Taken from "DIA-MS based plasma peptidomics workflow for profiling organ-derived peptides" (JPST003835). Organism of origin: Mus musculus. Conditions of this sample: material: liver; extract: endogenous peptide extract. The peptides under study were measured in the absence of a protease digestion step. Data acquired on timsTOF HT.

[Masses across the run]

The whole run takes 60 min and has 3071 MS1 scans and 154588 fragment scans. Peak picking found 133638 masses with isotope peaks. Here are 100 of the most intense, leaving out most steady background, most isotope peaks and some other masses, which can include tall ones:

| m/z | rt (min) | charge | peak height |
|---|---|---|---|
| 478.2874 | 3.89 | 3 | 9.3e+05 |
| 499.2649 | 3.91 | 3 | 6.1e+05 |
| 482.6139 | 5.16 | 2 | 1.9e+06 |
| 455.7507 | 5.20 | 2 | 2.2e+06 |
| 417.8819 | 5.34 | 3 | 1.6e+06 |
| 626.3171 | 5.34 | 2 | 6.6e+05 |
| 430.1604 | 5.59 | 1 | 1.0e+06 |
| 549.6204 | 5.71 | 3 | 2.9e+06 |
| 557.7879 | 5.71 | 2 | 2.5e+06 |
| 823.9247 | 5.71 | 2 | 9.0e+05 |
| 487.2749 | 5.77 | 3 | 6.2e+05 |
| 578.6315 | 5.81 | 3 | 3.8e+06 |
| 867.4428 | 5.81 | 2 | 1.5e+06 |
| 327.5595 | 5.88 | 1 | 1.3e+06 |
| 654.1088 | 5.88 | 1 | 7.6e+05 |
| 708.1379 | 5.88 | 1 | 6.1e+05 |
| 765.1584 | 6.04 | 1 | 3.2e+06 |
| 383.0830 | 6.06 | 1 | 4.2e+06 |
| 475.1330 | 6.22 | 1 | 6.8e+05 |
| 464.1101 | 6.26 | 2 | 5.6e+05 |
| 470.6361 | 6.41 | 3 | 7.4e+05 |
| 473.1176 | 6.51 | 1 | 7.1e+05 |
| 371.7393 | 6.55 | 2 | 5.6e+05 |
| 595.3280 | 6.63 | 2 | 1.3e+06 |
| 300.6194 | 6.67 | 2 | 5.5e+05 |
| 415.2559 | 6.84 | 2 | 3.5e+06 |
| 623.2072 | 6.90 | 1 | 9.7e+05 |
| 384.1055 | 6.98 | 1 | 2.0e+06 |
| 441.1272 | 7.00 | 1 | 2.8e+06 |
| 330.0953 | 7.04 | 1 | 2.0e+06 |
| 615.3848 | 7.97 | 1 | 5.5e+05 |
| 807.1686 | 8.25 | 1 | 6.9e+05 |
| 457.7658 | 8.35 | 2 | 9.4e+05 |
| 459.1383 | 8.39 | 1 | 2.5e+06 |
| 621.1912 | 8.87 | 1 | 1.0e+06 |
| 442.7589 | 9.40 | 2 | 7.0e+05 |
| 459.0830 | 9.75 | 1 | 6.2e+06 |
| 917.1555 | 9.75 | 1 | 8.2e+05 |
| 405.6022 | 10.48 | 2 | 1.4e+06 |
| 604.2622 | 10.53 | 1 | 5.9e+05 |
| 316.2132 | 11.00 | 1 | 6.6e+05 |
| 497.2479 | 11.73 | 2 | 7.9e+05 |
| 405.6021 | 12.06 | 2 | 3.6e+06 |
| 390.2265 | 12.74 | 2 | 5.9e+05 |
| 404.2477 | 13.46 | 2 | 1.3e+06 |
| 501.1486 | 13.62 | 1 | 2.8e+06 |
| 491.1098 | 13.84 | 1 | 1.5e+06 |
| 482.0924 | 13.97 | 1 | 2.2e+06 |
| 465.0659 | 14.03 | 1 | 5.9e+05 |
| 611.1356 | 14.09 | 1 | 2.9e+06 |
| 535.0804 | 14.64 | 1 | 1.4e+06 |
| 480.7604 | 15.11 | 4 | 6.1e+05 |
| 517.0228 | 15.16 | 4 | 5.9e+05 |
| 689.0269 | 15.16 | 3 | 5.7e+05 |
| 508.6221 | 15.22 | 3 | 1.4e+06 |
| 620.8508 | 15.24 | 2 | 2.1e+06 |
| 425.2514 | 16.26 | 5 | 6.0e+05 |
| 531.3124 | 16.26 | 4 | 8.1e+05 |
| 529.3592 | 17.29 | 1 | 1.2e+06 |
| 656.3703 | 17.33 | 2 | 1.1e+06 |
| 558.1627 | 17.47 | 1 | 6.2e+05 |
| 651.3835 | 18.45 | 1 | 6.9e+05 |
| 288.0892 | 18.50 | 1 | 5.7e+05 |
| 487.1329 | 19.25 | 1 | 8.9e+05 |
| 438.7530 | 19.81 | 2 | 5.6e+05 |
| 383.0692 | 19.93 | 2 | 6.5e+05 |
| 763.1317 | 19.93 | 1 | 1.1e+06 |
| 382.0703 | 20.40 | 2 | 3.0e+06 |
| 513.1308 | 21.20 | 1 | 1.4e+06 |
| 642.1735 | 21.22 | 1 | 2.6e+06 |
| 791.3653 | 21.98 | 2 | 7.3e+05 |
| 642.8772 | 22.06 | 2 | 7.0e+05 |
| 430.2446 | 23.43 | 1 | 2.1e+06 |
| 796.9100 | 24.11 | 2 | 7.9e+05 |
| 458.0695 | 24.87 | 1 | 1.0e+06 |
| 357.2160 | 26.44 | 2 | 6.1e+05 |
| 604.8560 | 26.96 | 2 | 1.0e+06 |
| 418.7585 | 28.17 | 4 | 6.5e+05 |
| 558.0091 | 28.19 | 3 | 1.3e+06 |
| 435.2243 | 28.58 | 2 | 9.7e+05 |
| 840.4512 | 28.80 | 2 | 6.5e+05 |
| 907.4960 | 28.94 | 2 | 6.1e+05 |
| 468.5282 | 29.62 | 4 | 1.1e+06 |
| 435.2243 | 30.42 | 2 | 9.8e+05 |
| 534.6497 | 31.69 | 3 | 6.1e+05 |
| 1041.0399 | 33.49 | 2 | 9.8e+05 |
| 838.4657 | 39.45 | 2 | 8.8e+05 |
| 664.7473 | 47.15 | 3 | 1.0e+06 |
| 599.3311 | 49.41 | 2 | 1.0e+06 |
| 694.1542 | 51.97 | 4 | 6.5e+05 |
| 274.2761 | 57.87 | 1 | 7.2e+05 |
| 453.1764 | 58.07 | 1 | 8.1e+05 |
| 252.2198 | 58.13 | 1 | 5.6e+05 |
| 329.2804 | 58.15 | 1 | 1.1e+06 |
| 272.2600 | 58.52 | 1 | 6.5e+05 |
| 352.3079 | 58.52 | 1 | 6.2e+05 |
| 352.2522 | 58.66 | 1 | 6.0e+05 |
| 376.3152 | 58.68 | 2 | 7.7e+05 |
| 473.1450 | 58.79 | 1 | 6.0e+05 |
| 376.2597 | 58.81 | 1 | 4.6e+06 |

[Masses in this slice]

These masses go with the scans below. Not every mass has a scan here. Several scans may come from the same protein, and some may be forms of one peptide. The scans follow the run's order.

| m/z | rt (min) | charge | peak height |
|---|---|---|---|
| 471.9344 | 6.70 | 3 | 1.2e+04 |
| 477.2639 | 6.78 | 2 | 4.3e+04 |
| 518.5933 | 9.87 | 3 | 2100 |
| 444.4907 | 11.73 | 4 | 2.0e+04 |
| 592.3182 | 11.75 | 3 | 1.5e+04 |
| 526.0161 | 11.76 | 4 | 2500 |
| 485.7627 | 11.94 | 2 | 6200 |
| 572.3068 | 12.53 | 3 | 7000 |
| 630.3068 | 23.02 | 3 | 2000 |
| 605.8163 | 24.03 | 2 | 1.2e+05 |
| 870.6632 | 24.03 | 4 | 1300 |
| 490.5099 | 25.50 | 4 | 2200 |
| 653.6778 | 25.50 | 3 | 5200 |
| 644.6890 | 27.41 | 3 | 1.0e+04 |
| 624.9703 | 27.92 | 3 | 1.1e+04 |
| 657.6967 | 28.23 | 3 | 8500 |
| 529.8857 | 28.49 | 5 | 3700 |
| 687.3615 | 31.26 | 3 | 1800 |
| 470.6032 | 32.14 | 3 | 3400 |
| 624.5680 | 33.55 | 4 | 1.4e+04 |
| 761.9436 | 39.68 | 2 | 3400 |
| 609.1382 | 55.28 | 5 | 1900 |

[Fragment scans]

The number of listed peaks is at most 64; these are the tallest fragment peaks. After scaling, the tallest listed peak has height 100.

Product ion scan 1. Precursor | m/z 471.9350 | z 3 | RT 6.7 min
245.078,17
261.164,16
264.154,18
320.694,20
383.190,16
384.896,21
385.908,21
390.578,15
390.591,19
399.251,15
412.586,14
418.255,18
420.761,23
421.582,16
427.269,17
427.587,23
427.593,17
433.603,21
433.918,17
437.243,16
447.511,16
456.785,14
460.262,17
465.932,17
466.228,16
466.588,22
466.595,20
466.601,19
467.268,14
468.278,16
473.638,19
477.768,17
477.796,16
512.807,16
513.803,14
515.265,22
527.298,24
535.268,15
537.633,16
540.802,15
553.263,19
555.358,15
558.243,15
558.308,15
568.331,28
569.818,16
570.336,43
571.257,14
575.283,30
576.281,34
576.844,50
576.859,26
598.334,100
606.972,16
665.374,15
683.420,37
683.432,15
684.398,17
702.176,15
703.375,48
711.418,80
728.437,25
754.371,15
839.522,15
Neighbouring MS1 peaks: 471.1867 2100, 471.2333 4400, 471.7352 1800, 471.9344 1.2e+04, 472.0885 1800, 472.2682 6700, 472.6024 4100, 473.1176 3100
Annotation: y5 at 575.283, y6 at 703.375, b4 at 527.298, b4(2+) at 264.154, b5 at 598.334, b6 at 711.418, b7 at 839.522, b9(2+) at 512.807, b10(2+) at 576.844, y2-NH3 at 245.078, y5-NH3 at 558.243, b8-H2O(2+) at 468.278, b10-NH3(2+) at 568.331, precursor-H2O(3+) at 465.932, int(ALKN) at 427.269
Peptide call: ERLQALKNAKQD - firm
From: CAAX prenyl protease 1 homolog (Zmpste24, Q80W54)

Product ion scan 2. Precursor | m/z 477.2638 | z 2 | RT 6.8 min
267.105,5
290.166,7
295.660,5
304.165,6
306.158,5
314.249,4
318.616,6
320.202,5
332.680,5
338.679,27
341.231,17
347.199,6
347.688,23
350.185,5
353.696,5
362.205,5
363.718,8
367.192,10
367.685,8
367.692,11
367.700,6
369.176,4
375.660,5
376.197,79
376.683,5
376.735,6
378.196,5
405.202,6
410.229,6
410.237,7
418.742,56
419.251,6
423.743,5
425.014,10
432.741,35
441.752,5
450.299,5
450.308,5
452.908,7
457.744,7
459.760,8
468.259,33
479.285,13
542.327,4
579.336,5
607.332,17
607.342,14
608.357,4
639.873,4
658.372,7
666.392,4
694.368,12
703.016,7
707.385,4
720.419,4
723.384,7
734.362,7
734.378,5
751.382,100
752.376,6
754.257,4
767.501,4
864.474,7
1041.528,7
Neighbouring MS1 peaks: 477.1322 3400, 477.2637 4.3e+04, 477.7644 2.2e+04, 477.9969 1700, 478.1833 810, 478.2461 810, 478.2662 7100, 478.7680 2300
Annotation: y4 at 347.199, b3 at 341.231, b5 at 607.332, b5(2+) at 304.165, b6 at 694.368, b6(2+) at 347.688, b7 at 751.382, b7(2+) at 376.197, b8 at 864.474, b8(2+) at 432.741, b5-NH3(2+) at 295.660, b6-H2O(2+) at 338.679, b7-NH3 at 734.362, b7-H2O(2+) at 367.192, b7-NH3(2+) at 367.685, a5 at 579.336, precursor-H2O(2+) at 468.259
Peptide call: RLAHESGLA - firm
From: ATP-binding cassette sub-family C member 6 (Abcc6, Q9R1S7)

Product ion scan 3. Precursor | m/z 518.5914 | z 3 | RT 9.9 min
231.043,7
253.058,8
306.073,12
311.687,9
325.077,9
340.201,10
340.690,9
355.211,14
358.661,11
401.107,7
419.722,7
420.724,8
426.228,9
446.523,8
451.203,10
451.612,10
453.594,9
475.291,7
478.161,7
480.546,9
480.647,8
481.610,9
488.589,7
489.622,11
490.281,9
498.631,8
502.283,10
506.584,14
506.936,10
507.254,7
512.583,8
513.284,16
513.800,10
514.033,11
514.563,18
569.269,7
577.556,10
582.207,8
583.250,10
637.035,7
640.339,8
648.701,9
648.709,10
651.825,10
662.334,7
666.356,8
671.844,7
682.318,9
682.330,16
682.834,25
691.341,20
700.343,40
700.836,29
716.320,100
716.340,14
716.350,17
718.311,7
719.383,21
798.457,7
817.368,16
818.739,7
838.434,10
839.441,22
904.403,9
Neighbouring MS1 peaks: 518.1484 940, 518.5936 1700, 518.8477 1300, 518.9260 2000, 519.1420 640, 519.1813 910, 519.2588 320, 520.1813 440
Annotation: y6 at 716.320, y6(2+) at 358.661, y7 at 817.368, y8 at 904.403, y11(2+) at 651.825, y12(2+) at 700.343, b8 at 838.434, b8(2+) at 419.722, y12-H2O(2+) at 691.341, b7-H2O at 719.383, precursor-H2O(3+) at 512.583, int(PERGE) at 569.269
Peptide call: GPPRELSTPERGEE - good
From: Testis-expressed protein 264 homolog (Tex264, E9Q137)

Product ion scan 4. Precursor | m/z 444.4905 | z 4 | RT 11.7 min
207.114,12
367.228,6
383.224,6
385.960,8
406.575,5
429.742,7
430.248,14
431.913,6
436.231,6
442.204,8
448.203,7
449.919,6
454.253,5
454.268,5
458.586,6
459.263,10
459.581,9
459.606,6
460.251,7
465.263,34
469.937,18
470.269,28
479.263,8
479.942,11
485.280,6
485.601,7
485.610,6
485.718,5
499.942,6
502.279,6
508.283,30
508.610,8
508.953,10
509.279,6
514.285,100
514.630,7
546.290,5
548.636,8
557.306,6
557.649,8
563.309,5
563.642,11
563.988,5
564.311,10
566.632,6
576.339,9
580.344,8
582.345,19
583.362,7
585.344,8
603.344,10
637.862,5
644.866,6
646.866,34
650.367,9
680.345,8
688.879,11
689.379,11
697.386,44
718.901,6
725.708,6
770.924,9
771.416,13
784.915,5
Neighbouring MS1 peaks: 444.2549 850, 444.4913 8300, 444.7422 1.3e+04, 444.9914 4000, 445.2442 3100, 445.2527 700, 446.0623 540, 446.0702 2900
Annotation: y4(2+) at 207.114, y10(2+) at 582.345, y11(2+) at 646.866, y12(2+) at 697.386, y12(3+) at 465.263, y13(2+) at 770.924, y13(3+) at 514.285, y14(3+) at 563.309, b14(3+) at 557.306, y11-H2O(2+) at 637.862, y12-NH3(2+) at 688.879, y14(3+) isotope at 563.642, y12-NH3(2+) isotope at 689.379
Peptide call: SFFTEKRPVNRAVHS - firm
From: Transmembrane emp24 domain-containing protein 3 (Tmed3, Q78IS1)

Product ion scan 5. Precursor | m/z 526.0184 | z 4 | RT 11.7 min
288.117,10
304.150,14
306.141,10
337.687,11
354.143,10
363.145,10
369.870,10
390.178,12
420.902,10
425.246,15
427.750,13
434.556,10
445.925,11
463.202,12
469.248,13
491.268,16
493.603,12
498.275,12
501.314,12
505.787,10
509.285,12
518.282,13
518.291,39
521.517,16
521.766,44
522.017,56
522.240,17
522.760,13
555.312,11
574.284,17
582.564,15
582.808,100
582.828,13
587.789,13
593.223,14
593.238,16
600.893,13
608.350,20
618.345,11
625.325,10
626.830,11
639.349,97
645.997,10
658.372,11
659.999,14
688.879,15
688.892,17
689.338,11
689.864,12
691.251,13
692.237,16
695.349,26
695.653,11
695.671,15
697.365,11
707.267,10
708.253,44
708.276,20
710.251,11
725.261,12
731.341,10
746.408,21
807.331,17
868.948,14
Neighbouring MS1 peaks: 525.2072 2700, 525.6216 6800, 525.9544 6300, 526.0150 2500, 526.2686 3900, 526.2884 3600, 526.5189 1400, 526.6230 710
Annotation: y8(2+) at 518.291, y9(2+) at 582.808, y10(2+) at 639.349, y11(2+) at 688.892, y12(2+) at 746.408, b6(2+) at 363.145, y7-H2O(2+) at 427.750, y8-H2O(2+) at 509.285, b4-H2O at 463.202, b5-NH3 at 593.238, b6-H2O at 707.267, b6-NH3 at 708.253, b6-H2O(2+) at 354.143, b7-NH3 at 807.331, precursor-H2O(4+) at 521.517, precursor-NH3(4+) at 521.766, precursor-NH3(4+) isotope at 522.017
Peptide call: QTHNEDVLEYKRRNGLE - good
From: NADH dehydrogenase [ubiquinone] 1 subunit C1, mitochondrial (Ndufc1, Q9CQY9)

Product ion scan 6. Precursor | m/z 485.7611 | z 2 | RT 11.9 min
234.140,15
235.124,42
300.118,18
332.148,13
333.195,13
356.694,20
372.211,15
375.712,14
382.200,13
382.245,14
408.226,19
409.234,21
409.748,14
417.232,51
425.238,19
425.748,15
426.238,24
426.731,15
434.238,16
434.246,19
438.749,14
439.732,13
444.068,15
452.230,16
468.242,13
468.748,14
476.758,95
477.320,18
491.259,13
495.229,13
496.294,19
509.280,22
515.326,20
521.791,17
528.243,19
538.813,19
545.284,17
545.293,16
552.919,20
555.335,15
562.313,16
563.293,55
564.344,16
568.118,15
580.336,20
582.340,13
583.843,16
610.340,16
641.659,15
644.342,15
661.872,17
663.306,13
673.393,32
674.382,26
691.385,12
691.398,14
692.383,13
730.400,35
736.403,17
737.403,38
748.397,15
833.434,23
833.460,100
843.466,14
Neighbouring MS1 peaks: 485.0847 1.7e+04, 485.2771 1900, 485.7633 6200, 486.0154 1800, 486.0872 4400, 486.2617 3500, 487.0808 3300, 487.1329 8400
Annotation: y4 at 408.226, y5 at 509.280, y7 at 736.403, y8 at 833.460, y8(2+) at 417.232, b2 at 235.124, b5 at 563.293, b6 at 691.385, b7 at 748.397, y5-H2O at 491.259, b5-H2O at 545.284, b6-H2O at 673.393, b7-H2O at 730.400, b8-NH3(2+) at 439.732, precursor-H2O(2+) at 476.758, int(KGF) at 333.195, int(PNLT) at 426.238
Peptide call: HPNLTKGFG - firm
From: Transmembrane protein 214 (Tmem214, Q8BM55)

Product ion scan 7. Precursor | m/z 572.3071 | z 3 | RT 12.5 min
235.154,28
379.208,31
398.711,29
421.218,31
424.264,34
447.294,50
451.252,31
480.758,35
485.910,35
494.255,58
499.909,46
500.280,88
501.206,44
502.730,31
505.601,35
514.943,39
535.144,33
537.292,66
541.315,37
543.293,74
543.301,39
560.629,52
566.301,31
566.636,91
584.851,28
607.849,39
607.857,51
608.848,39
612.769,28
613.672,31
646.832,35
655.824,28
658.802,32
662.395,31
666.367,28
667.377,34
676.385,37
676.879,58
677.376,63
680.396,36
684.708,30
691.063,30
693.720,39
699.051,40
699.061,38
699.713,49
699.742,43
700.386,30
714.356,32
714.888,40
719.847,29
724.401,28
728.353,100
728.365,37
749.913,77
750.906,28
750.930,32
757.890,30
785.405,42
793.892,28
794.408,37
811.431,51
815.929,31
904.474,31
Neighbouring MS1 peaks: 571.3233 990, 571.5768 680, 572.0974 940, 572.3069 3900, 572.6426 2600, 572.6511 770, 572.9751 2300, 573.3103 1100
Annotation: y5 at 680.396, y6 at 811.431, y9(2+) at 607.849, y10(2+) at 676.385, y11(2+) at 749.913, y11(3+) at 500.280, y12(3+) at 543.293, b4 at 501.206, b6(2+) at 379.208, b7 at 904.474, b10(2+) at 646.832, b11(2+) at 728.353, y5-H2O at 662.395, y6-NH3 at 794.408, y10-H2O(2+) at 667.377, b11-NH3(2+) at 719.847, precursor-H2O(3+) at 566.301, precursor-NH3(3+) at 566.636
Peptide call: SEFHKKFMEKYIK - firm
From: Spliceosome-associated protein CWC15 homolog (Cwc15, Q9JHS9)

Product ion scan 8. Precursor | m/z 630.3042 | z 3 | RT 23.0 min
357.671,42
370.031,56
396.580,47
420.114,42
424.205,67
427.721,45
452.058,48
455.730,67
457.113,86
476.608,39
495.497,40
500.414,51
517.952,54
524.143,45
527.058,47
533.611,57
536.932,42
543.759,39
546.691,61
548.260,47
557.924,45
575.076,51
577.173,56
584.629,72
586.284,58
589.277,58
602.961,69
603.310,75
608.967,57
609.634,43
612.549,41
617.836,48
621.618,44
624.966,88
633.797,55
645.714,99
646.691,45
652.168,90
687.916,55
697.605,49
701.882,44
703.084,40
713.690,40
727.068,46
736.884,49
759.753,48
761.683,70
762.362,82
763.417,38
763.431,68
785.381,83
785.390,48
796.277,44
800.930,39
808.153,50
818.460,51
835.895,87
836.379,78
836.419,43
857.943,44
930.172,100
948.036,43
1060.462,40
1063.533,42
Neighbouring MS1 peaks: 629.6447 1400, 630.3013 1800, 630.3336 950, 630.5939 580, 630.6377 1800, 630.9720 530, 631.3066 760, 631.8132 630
Annotation: y7(2+) at 424.205, b7 at 785.381, b11(2+) at 633.797, b13(2+) at 762.362, b14(2+) at 835.895, y9-H2O(2+) at 543.759, precursor-CH4SO(3+) at 608.967
Peptide call: (ac)-ADRDATLWASHEKM(ox)LS - tentative
From: Serine hydroxymethyltransferase, cytosolic (Shmt1, P50431), if the peptide is right

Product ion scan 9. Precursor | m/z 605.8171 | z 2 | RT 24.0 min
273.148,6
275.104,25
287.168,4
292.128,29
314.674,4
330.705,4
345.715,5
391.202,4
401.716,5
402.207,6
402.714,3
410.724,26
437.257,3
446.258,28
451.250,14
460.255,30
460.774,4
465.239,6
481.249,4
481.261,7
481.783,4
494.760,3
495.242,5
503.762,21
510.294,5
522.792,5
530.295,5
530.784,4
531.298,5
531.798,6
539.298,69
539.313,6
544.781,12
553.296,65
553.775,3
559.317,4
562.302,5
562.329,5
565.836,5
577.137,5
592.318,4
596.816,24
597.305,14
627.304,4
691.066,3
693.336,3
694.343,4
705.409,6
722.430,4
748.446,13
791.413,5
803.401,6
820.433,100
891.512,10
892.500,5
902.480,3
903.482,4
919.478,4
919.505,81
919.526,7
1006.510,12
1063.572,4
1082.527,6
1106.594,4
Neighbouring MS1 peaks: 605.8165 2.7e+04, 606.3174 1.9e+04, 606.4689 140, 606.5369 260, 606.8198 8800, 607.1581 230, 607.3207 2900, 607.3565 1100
Annotation: y2 at 292.128, y3 at 391.202, y9 at 1082.527, b5 at 592.318, b6 at 705.409, b7 at 820.433, b7(2+) at 410.724, b8 at 919.505, b8(2+) at 460.255, b9(2+) at 553.296, b7-NH3 at 803.401, b7-H2O(2+) at 401.716, b7-NH3(2+) at 402.207, b8-NH3 at 902.480, b8-H2O(2+) at 451.250, b9-NH3(2+) at 544.781, a8 at 891.512, precursor-H2O(2+) at 596.816, precursor-NH3(2+) at 597.305
Peptide call: KGRYSLDVWS - firm
From: NADPH--cytochrome P450 reductase (Por, P37040)

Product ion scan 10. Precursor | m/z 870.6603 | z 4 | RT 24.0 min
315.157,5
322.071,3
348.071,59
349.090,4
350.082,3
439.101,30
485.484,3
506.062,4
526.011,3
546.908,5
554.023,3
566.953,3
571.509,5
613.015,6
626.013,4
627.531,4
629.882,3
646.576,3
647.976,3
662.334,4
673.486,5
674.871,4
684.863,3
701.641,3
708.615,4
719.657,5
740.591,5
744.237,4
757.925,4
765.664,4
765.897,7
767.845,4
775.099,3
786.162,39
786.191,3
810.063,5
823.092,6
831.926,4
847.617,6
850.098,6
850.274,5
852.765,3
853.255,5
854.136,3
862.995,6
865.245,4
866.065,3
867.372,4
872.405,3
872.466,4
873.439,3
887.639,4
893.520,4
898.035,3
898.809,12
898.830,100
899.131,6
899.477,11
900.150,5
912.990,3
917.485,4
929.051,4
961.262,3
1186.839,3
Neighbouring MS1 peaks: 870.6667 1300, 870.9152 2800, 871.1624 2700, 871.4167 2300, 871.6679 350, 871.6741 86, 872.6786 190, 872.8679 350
Annotation: none made
Peptide call: unassigned

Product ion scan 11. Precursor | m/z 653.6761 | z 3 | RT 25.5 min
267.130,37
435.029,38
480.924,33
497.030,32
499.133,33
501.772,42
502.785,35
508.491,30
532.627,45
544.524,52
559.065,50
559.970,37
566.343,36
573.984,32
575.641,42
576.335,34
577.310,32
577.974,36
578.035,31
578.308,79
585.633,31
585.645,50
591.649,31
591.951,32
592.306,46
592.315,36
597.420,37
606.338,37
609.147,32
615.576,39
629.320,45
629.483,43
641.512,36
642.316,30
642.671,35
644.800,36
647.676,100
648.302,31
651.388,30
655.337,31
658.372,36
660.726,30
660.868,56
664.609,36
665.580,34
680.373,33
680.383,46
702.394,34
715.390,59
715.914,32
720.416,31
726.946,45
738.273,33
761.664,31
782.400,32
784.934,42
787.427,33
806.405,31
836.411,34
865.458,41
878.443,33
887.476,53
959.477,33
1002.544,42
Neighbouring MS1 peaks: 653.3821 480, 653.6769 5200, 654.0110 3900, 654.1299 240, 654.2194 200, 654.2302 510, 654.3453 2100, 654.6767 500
Annotation: y9 at 1002.544, y9(2+) at 501.772, y13(2+) at 715.390, y15(2+) at 865.458, y8-H2O at 887.476, precursor-H2O(3+) at 647.676
Peptide call: TQYHAVEKPSSGLSIRW - tentative
From: Cytosolic iron-sulfur assembly component 3 (Ciao3, Q7TMW6), if the peptide is right

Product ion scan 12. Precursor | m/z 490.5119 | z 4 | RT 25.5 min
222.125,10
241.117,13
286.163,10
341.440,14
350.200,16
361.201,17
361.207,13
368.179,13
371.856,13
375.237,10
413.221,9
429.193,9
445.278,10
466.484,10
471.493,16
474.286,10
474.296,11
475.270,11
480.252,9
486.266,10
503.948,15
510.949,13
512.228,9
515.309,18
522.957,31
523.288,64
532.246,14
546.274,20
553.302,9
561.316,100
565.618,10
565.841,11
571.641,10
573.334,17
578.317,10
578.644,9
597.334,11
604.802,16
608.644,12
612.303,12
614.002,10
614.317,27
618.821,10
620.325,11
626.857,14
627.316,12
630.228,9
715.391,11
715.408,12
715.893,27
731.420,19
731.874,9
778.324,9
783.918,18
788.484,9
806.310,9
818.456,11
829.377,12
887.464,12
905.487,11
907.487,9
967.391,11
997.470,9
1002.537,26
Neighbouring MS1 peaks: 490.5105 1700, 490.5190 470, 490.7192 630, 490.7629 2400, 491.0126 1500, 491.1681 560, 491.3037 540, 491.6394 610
Annotation: y2 at 361.201, y3 at 474.286, y4 at 561.316, y6 at 731.420, y7 at 818.456, y8 at 905.487, y9 at 1002.537, y13(2+) at 715.391, y14(2+) at 783.918, y14(3+) at 522.957, b7 at 829.377, y8-H2O at 887.464, b4-H2O at 512.228, int(QYH) at 429.193
Peptide call: TQYHAVEKPSSGLSIRW - firm
From: Cytosolic iron-sulfur assembly component 3 (Ciao3, Q7TMW6)

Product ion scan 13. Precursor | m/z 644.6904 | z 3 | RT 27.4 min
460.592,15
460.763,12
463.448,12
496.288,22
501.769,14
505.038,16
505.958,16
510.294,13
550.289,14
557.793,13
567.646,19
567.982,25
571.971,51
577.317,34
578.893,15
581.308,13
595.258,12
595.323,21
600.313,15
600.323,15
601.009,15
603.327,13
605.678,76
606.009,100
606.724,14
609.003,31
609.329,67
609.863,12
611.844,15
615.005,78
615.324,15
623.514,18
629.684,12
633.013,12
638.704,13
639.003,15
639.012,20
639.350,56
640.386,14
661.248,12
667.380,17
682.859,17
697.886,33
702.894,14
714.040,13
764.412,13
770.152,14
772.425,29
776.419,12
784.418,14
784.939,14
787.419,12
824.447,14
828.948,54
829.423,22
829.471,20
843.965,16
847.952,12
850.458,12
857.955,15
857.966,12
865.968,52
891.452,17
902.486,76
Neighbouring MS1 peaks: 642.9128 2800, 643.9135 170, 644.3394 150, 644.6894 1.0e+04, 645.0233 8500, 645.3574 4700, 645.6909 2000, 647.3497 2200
Annotation: y5 at 600.313, y12(2+) at 697.886, y14(2+) at 828.948, y15(2+) at 902.486, b8(2+) at 510.294, b13(2+) at 772.425, b8-NH3(2+) at 501.769, precursor-NH3(3+) at 639.012
Peptide call: KFYVREPVNAKPNWLA - good
From: NADH dehydrogenase [ubiquinone] 1 subunit C1, mitochondrial (Ndufc1, Q9CQY9)

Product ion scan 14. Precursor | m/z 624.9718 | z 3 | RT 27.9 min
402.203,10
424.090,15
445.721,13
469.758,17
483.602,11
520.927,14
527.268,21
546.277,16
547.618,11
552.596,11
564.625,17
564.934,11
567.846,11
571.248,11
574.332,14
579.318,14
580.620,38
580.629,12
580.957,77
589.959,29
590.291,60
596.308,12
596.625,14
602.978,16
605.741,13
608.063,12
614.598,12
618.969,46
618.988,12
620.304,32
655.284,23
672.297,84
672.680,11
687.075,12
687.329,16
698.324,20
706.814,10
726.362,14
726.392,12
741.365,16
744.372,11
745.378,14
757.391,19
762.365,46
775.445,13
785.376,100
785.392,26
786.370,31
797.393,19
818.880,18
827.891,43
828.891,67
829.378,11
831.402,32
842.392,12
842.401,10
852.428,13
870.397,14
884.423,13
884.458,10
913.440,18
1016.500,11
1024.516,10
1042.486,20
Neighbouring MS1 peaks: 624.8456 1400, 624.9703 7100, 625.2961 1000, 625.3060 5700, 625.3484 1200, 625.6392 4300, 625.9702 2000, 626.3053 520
Annotation: y6 at 744.372, y7 at 831.402, b5 at 571.248, b6 at 672.297, b7 at 785.376, b9 at 1042.486, b12(2+) at 698.324, b13(2+) at 762.365, b14(2+) at 827.891, b15(2+) at 884.423, y5-NH3 at 590.291, y6-H2O at 726.362, b14-H2O(2+) at 818.880, precursor-H2O(3+) at 618.969
Peptide call: (ac)-ADRDATLWASHEKMLS - firm
From: Serine hydroxymethyltransferase, cytosolic (Shmt1, P50431)

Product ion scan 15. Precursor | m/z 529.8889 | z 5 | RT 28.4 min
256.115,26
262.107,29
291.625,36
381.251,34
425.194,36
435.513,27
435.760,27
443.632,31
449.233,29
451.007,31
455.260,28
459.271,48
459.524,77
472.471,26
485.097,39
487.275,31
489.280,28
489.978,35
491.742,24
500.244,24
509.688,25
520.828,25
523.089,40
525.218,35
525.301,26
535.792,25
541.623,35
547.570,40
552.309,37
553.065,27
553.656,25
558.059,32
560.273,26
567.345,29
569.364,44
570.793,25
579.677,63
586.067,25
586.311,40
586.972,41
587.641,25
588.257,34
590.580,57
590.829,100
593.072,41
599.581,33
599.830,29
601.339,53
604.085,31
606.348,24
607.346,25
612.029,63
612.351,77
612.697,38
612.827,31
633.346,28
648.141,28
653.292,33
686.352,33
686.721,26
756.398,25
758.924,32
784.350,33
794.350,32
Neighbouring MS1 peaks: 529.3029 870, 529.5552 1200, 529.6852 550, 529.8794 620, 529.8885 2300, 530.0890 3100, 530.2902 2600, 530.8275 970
Annotation: y2 at 262.107, y15(3+) at 579.677, y16(3+) at 612.029, y18(3+) at 686.721, b3 at 425.194, b4 at 588.257, b9(2+) at 560.273, b14(3+) at 586.972, y6-NH3 at 686.352, b6-H2O at 794.350
Peptide call: TWHYSHPPLLERLQALKNAKQD - good
From: CAAX prenyl protease 1 homolog (Zmpste24, Q80W54)

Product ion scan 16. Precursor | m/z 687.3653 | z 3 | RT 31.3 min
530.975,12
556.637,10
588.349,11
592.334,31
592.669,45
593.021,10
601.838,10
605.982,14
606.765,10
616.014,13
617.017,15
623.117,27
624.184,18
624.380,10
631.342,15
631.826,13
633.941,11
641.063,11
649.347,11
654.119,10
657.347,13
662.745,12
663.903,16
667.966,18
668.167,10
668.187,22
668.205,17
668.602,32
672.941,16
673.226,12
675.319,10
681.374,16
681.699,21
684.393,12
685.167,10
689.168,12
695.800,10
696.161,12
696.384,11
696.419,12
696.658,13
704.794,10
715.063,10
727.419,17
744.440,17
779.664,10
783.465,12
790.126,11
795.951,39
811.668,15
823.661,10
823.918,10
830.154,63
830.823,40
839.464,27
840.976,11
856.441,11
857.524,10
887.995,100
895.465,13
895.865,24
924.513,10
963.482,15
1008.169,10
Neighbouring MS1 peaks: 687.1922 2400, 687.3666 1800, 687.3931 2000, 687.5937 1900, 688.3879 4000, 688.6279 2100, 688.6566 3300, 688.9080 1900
Annotation: y5 at 631.342, y6 at 744.440, y7 at 857.524, y13(2+) at 795.951, y14(2+) at 839.464, y15(2+) at 887.995, y15(3+) at 592.334, y16(3+) at 616.014, y6-NH3 at 727.419, precursor-H2O(3+) at 681.374, precursor-NH3(3+) at 681.699, y15(3+) isotope at 592.669
Peptide call: (ac)-GDAPSPEEKLHLITRNLQ - good
From: Tyrosine--tRNA ligase, cytoplasmic (Yars1, Q91WQ3)

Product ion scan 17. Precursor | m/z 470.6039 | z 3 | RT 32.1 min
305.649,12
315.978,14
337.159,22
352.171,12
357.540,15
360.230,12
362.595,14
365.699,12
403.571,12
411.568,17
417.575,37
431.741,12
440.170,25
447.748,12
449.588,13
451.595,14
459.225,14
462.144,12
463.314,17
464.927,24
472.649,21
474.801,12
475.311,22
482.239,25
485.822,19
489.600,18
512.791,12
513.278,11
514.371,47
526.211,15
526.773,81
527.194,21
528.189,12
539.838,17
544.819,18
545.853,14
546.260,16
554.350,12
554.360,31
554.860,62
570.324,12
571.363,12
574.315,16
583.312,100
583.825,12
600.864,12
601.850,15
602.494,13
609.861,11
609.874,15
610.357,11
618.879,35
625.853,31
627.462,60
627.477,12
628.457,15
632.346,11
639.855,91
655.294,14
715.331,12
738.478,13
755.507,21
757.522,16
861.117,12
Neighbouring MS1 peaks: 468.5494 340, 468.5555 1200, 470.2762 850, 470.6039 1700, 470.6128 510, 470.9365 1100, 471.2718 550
Annotation: y4 at 514.371, y5 at 627.462, y6 at 755.507, y8(2+) at 485.822, y9(2+) at 554.350, y10(2+) at 618.879, b4 at 527.194, b5 at 655.294, b8(2+) at 526.773, b9(2+) at 583.312, b10(2+) at 639.855, y6-NH3 at 738.478, y10-H2O(2+) at 609.874, y10-NH3(2+) at 610.357, b9-H2O(2+) at 574.315, precursor-NH3(3+) at 464.927, int(EHSK) at 482.239
Peptide call: (ac)-MEHSKQIRILL - firm
From: Glycogen debranching enzyme (Agl, F8VPN4)

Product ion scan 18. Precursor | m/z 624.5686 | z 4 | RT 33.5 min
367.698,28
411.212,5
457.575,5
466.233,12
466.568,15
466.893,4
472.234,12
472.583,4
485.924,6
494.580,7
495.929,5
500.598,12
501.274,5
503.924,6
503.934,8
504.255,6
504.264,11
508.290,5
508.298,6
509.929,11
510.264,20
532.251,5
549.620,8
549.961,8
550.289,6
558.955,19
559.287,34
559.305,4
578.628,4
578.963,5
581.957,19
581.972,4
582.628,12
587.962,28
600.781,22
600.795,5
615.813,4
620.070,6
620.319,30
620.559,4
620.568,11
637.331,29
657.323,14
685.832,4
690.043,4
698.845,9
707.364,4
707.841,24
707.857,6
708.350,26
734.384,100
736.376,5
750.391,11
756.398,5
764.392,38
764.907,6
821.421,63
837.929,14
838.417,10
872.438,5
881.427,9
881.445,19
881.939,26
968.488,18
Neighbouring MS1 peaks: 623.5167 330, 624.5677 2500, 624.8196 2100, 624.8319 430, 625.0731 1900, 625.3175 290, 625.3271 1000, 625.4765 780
Annotation: y4 at 508.290, y5 at 637.331, y6 at 734.384, y6(2+) at 367.698, y7 at 821.421, y7(2+) at 411.212, y8 at 968.488, b10(2+) at 532.251, b11(2+) at 600.781, b12(2+) at 657.323, b13(2+) at 707.841, b13(3+) at 472.234, b14(2+) at 764.392, b14(3+) at 509.929, b15(2+) at 837.929, b15(3+) at 558.955, b16(2+) at 881.445, b16(3+) at 587.962, b17(3+) at 620.319, b13-H2O(2+) at 698.845, b16-H2O(2+) at 872.438, precursor-H2O(4+) at 620.070, int(RHIT) at 508.298, b14(3+) isotope at 510.264, b15(3+) isotope at 559.287
Peptide call: (ac)-SRGSSAGFDRHITIFSPEGRLY - good
From: Proteasome subunit alpha type-6 (Psma6, Q9QUM9)

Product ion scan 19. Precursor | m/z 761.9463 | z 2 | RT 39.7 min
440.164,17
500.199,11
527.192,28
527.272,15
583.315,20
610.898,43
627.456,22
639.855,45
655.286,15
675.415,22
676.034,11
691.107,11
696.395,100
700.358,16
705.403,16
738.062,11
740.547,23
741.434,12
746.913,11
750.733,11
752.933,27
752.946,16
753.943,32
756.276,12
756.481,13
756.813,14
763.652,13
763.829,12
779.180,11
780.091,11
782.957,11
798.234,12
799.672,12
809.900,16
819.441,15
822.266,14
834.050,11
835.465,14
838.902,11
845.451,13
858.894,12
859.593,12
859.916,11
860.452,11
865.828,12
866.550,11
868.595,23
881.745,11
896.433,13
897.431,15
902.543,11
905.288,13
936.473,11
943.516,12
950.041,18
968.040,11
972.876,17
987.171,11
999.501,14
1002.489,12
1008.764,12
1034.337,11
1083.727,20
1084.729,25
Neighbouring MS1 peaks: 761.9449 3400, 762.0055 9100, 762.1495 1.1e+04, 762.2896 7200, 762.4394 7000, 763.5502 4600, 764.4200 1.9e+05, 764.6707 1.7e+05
Against scan 17, this peptide measures about 113.09 Da heavier. Recurring here: that scan's b4, b5, b9(2+) and b10(2+). Moved by the same mass, divided by the ion's charge: scan 17's y4 to 627.456 (y5 here), y5 to 740.547 (y6 here), y6 to 868.595 (y7 here), y9(2+) to 610.898 (y10(2+) here), y10(2+) to 675.415 (y11(2+) here).
Annotation: y5 at 627.456, y6 at 740.547, y7 at 868.595, y9 at 1083.727, y10(2+) at 610.898, y11(2+) at 675.415, b3 at 440.164, b4 at 527.192, b5 at 655.286, b7 at 896.433, b9(2+) at 583.315, b10(2+) at 639.855, b11(2+) at 696.395, precursor-H2O(2+) at 752.933, y9 isotope at 1084.729
Peptide call: (ac)-MEHSKQIRILLL - firm
From: Glycogen debranching enzyme (Agl, F8VPN4)

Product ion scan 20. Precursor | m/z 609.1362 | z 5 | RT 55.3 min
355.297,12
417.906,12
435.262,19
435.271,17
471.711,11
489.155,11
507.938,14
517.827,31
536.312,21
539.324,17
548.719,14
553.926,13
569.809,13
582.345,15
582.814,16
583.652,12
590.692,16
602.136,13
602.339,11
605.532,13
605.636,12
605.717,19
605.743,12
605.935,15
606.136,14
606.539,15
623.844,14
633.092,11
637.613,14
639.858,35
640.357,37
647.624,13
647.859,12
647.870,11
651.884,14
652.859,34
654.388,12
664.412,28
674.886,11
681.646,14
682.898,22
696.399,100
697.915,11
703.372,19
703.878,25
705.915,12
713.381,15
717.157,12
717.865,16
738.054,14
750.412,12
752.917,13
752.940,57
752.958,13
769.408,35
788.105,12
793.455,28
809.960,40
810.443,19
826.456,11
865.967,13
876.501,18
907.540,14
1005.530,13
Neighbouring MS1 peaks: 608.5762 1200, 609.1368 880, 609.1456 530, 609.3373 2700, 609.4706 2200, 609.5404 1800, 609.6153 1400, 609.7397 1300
Annotation: y3 at 435.271, y4 at 536.312, y5 at 664.412, y6 at 793.455, y8(2+) at 517.827, y9(2+) at 582.345, y10(2+) at 647.859, y12(2+) at 769.408, y22(5+) at 548.719, b10(2+) at 639.858, b11(2+) at 696.399, b12(2+) at 752.940, b13(2+) at 809.960, b18(3+) at 750.412, y11-H2O(2+) at 703.372, y11-NH3(2+) at 703.878, b14-NH3(2+) at 865.967, precursor-H2O(5+) at 605.532, precursor-NH3(5+) at 605.743, b10(2+) isotope at 640.357
Peptide call: (ac)-MEHSKQIRILLLNEMEKLEKTLFR - good
From: Glycogen debranching enzyme (Agl, F8VPN4)

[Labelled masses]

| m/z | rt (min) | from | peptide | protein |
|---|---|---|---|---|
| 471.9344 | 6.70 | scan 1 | ERLQALKNAKQD | Zmpste24 |
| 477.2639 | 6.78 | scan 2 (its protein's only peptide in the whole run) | RLAHESGLA | Abcc6 (rests on one peptide) |
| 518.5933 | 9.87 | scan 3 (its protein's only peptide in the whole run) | GPPRELSTPERGEE | Tex264 (rests on one peptide) |
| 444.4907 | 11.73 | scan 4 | SFFTEKRPVNRAVHS | Tmed3 |
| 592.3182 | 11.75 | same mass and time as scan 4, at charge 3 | SFFTEKRPVNRAVHS | Tmed3 |
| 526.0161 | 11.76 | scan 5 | QTHNEDVLEYKRRNGLE | Ndufc1 |
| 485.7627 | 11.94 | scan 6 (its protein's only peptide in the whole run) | HPNLTKGFG | Tmem214 (rests on one peptide) |
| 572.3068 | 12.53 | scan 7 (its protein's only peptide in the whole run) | SEFHKKFMEKYIK | Cwc15 (rests on one peptide) |
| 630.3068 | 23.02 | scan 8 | (ac)-ADRDATLWASHEKM(ox)LS (only a guess) | Shmt1, if the peptide is right |
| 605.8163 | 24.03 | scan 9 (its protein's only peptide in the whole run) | KGRYSLDVWS | Por (rests on one peptide) |
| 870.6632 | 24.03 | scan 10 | no label | - |
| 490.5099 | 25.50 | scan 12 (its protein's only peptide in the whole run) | TQYHAVEKPSSGLSIRW | Ciao3 (rests on one peptide) |
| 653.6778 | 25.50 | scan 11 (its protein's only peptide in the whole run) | TQYHAVEKPSSGLSIRW (uncertain) | Ciao3, if the peptide is right (rests on one peptide) |
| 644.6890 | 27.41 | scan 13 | KFYVREPVNAKPNWLA | Ndufc1 |
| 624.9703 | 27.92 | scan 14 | (ac)-ADRDATLWASHEKMLS | Shmt1 |
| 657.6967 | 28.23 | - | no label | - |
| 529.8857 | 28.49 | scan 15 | TWHYSHPPLLERLQALKNAKQD | Zmpste24 |
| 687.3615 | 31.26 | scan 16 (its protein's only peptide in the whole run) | (ac)-GDAPSPEEKLHLITRNLQ | Yars1 (rests on one peptide) |
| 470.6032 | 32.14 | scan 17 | (ac)-MEHSKQIRILL | Agl |
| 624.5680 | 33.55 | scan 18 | (ac)-SRGSSAGFDRHITIFSPEGRLY | Psma6 |
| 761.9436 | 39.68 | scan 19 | (ac)-MEHSKQIRILLL | Agl |
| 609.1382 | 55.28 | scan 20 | (ac)-MEHSKQIRILLLNEMEKLEKTLFR | Agl |

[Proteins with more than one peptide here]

- Scans 1 and 15: 2 peptides of CAAX prenyl protease 1 homolog (Zmpste24, Q80W54). These scans cover residues 454-475 of its 475 residues.
- Scans 5 and 13: 2 peptides of NADH dehydrogenase [ubiquinone] 1 subunit C1, mitochondrial (Ndufc1, Q9CQY9). These scans cover residues 28-43 and 60-76 of its 76 residues.
- Scans 17, 19 and 20: 3 peptides of Glycogen debranching enzyme (Agl, F8VPN4). These scans cover residues 1-24 of its 1532 residues.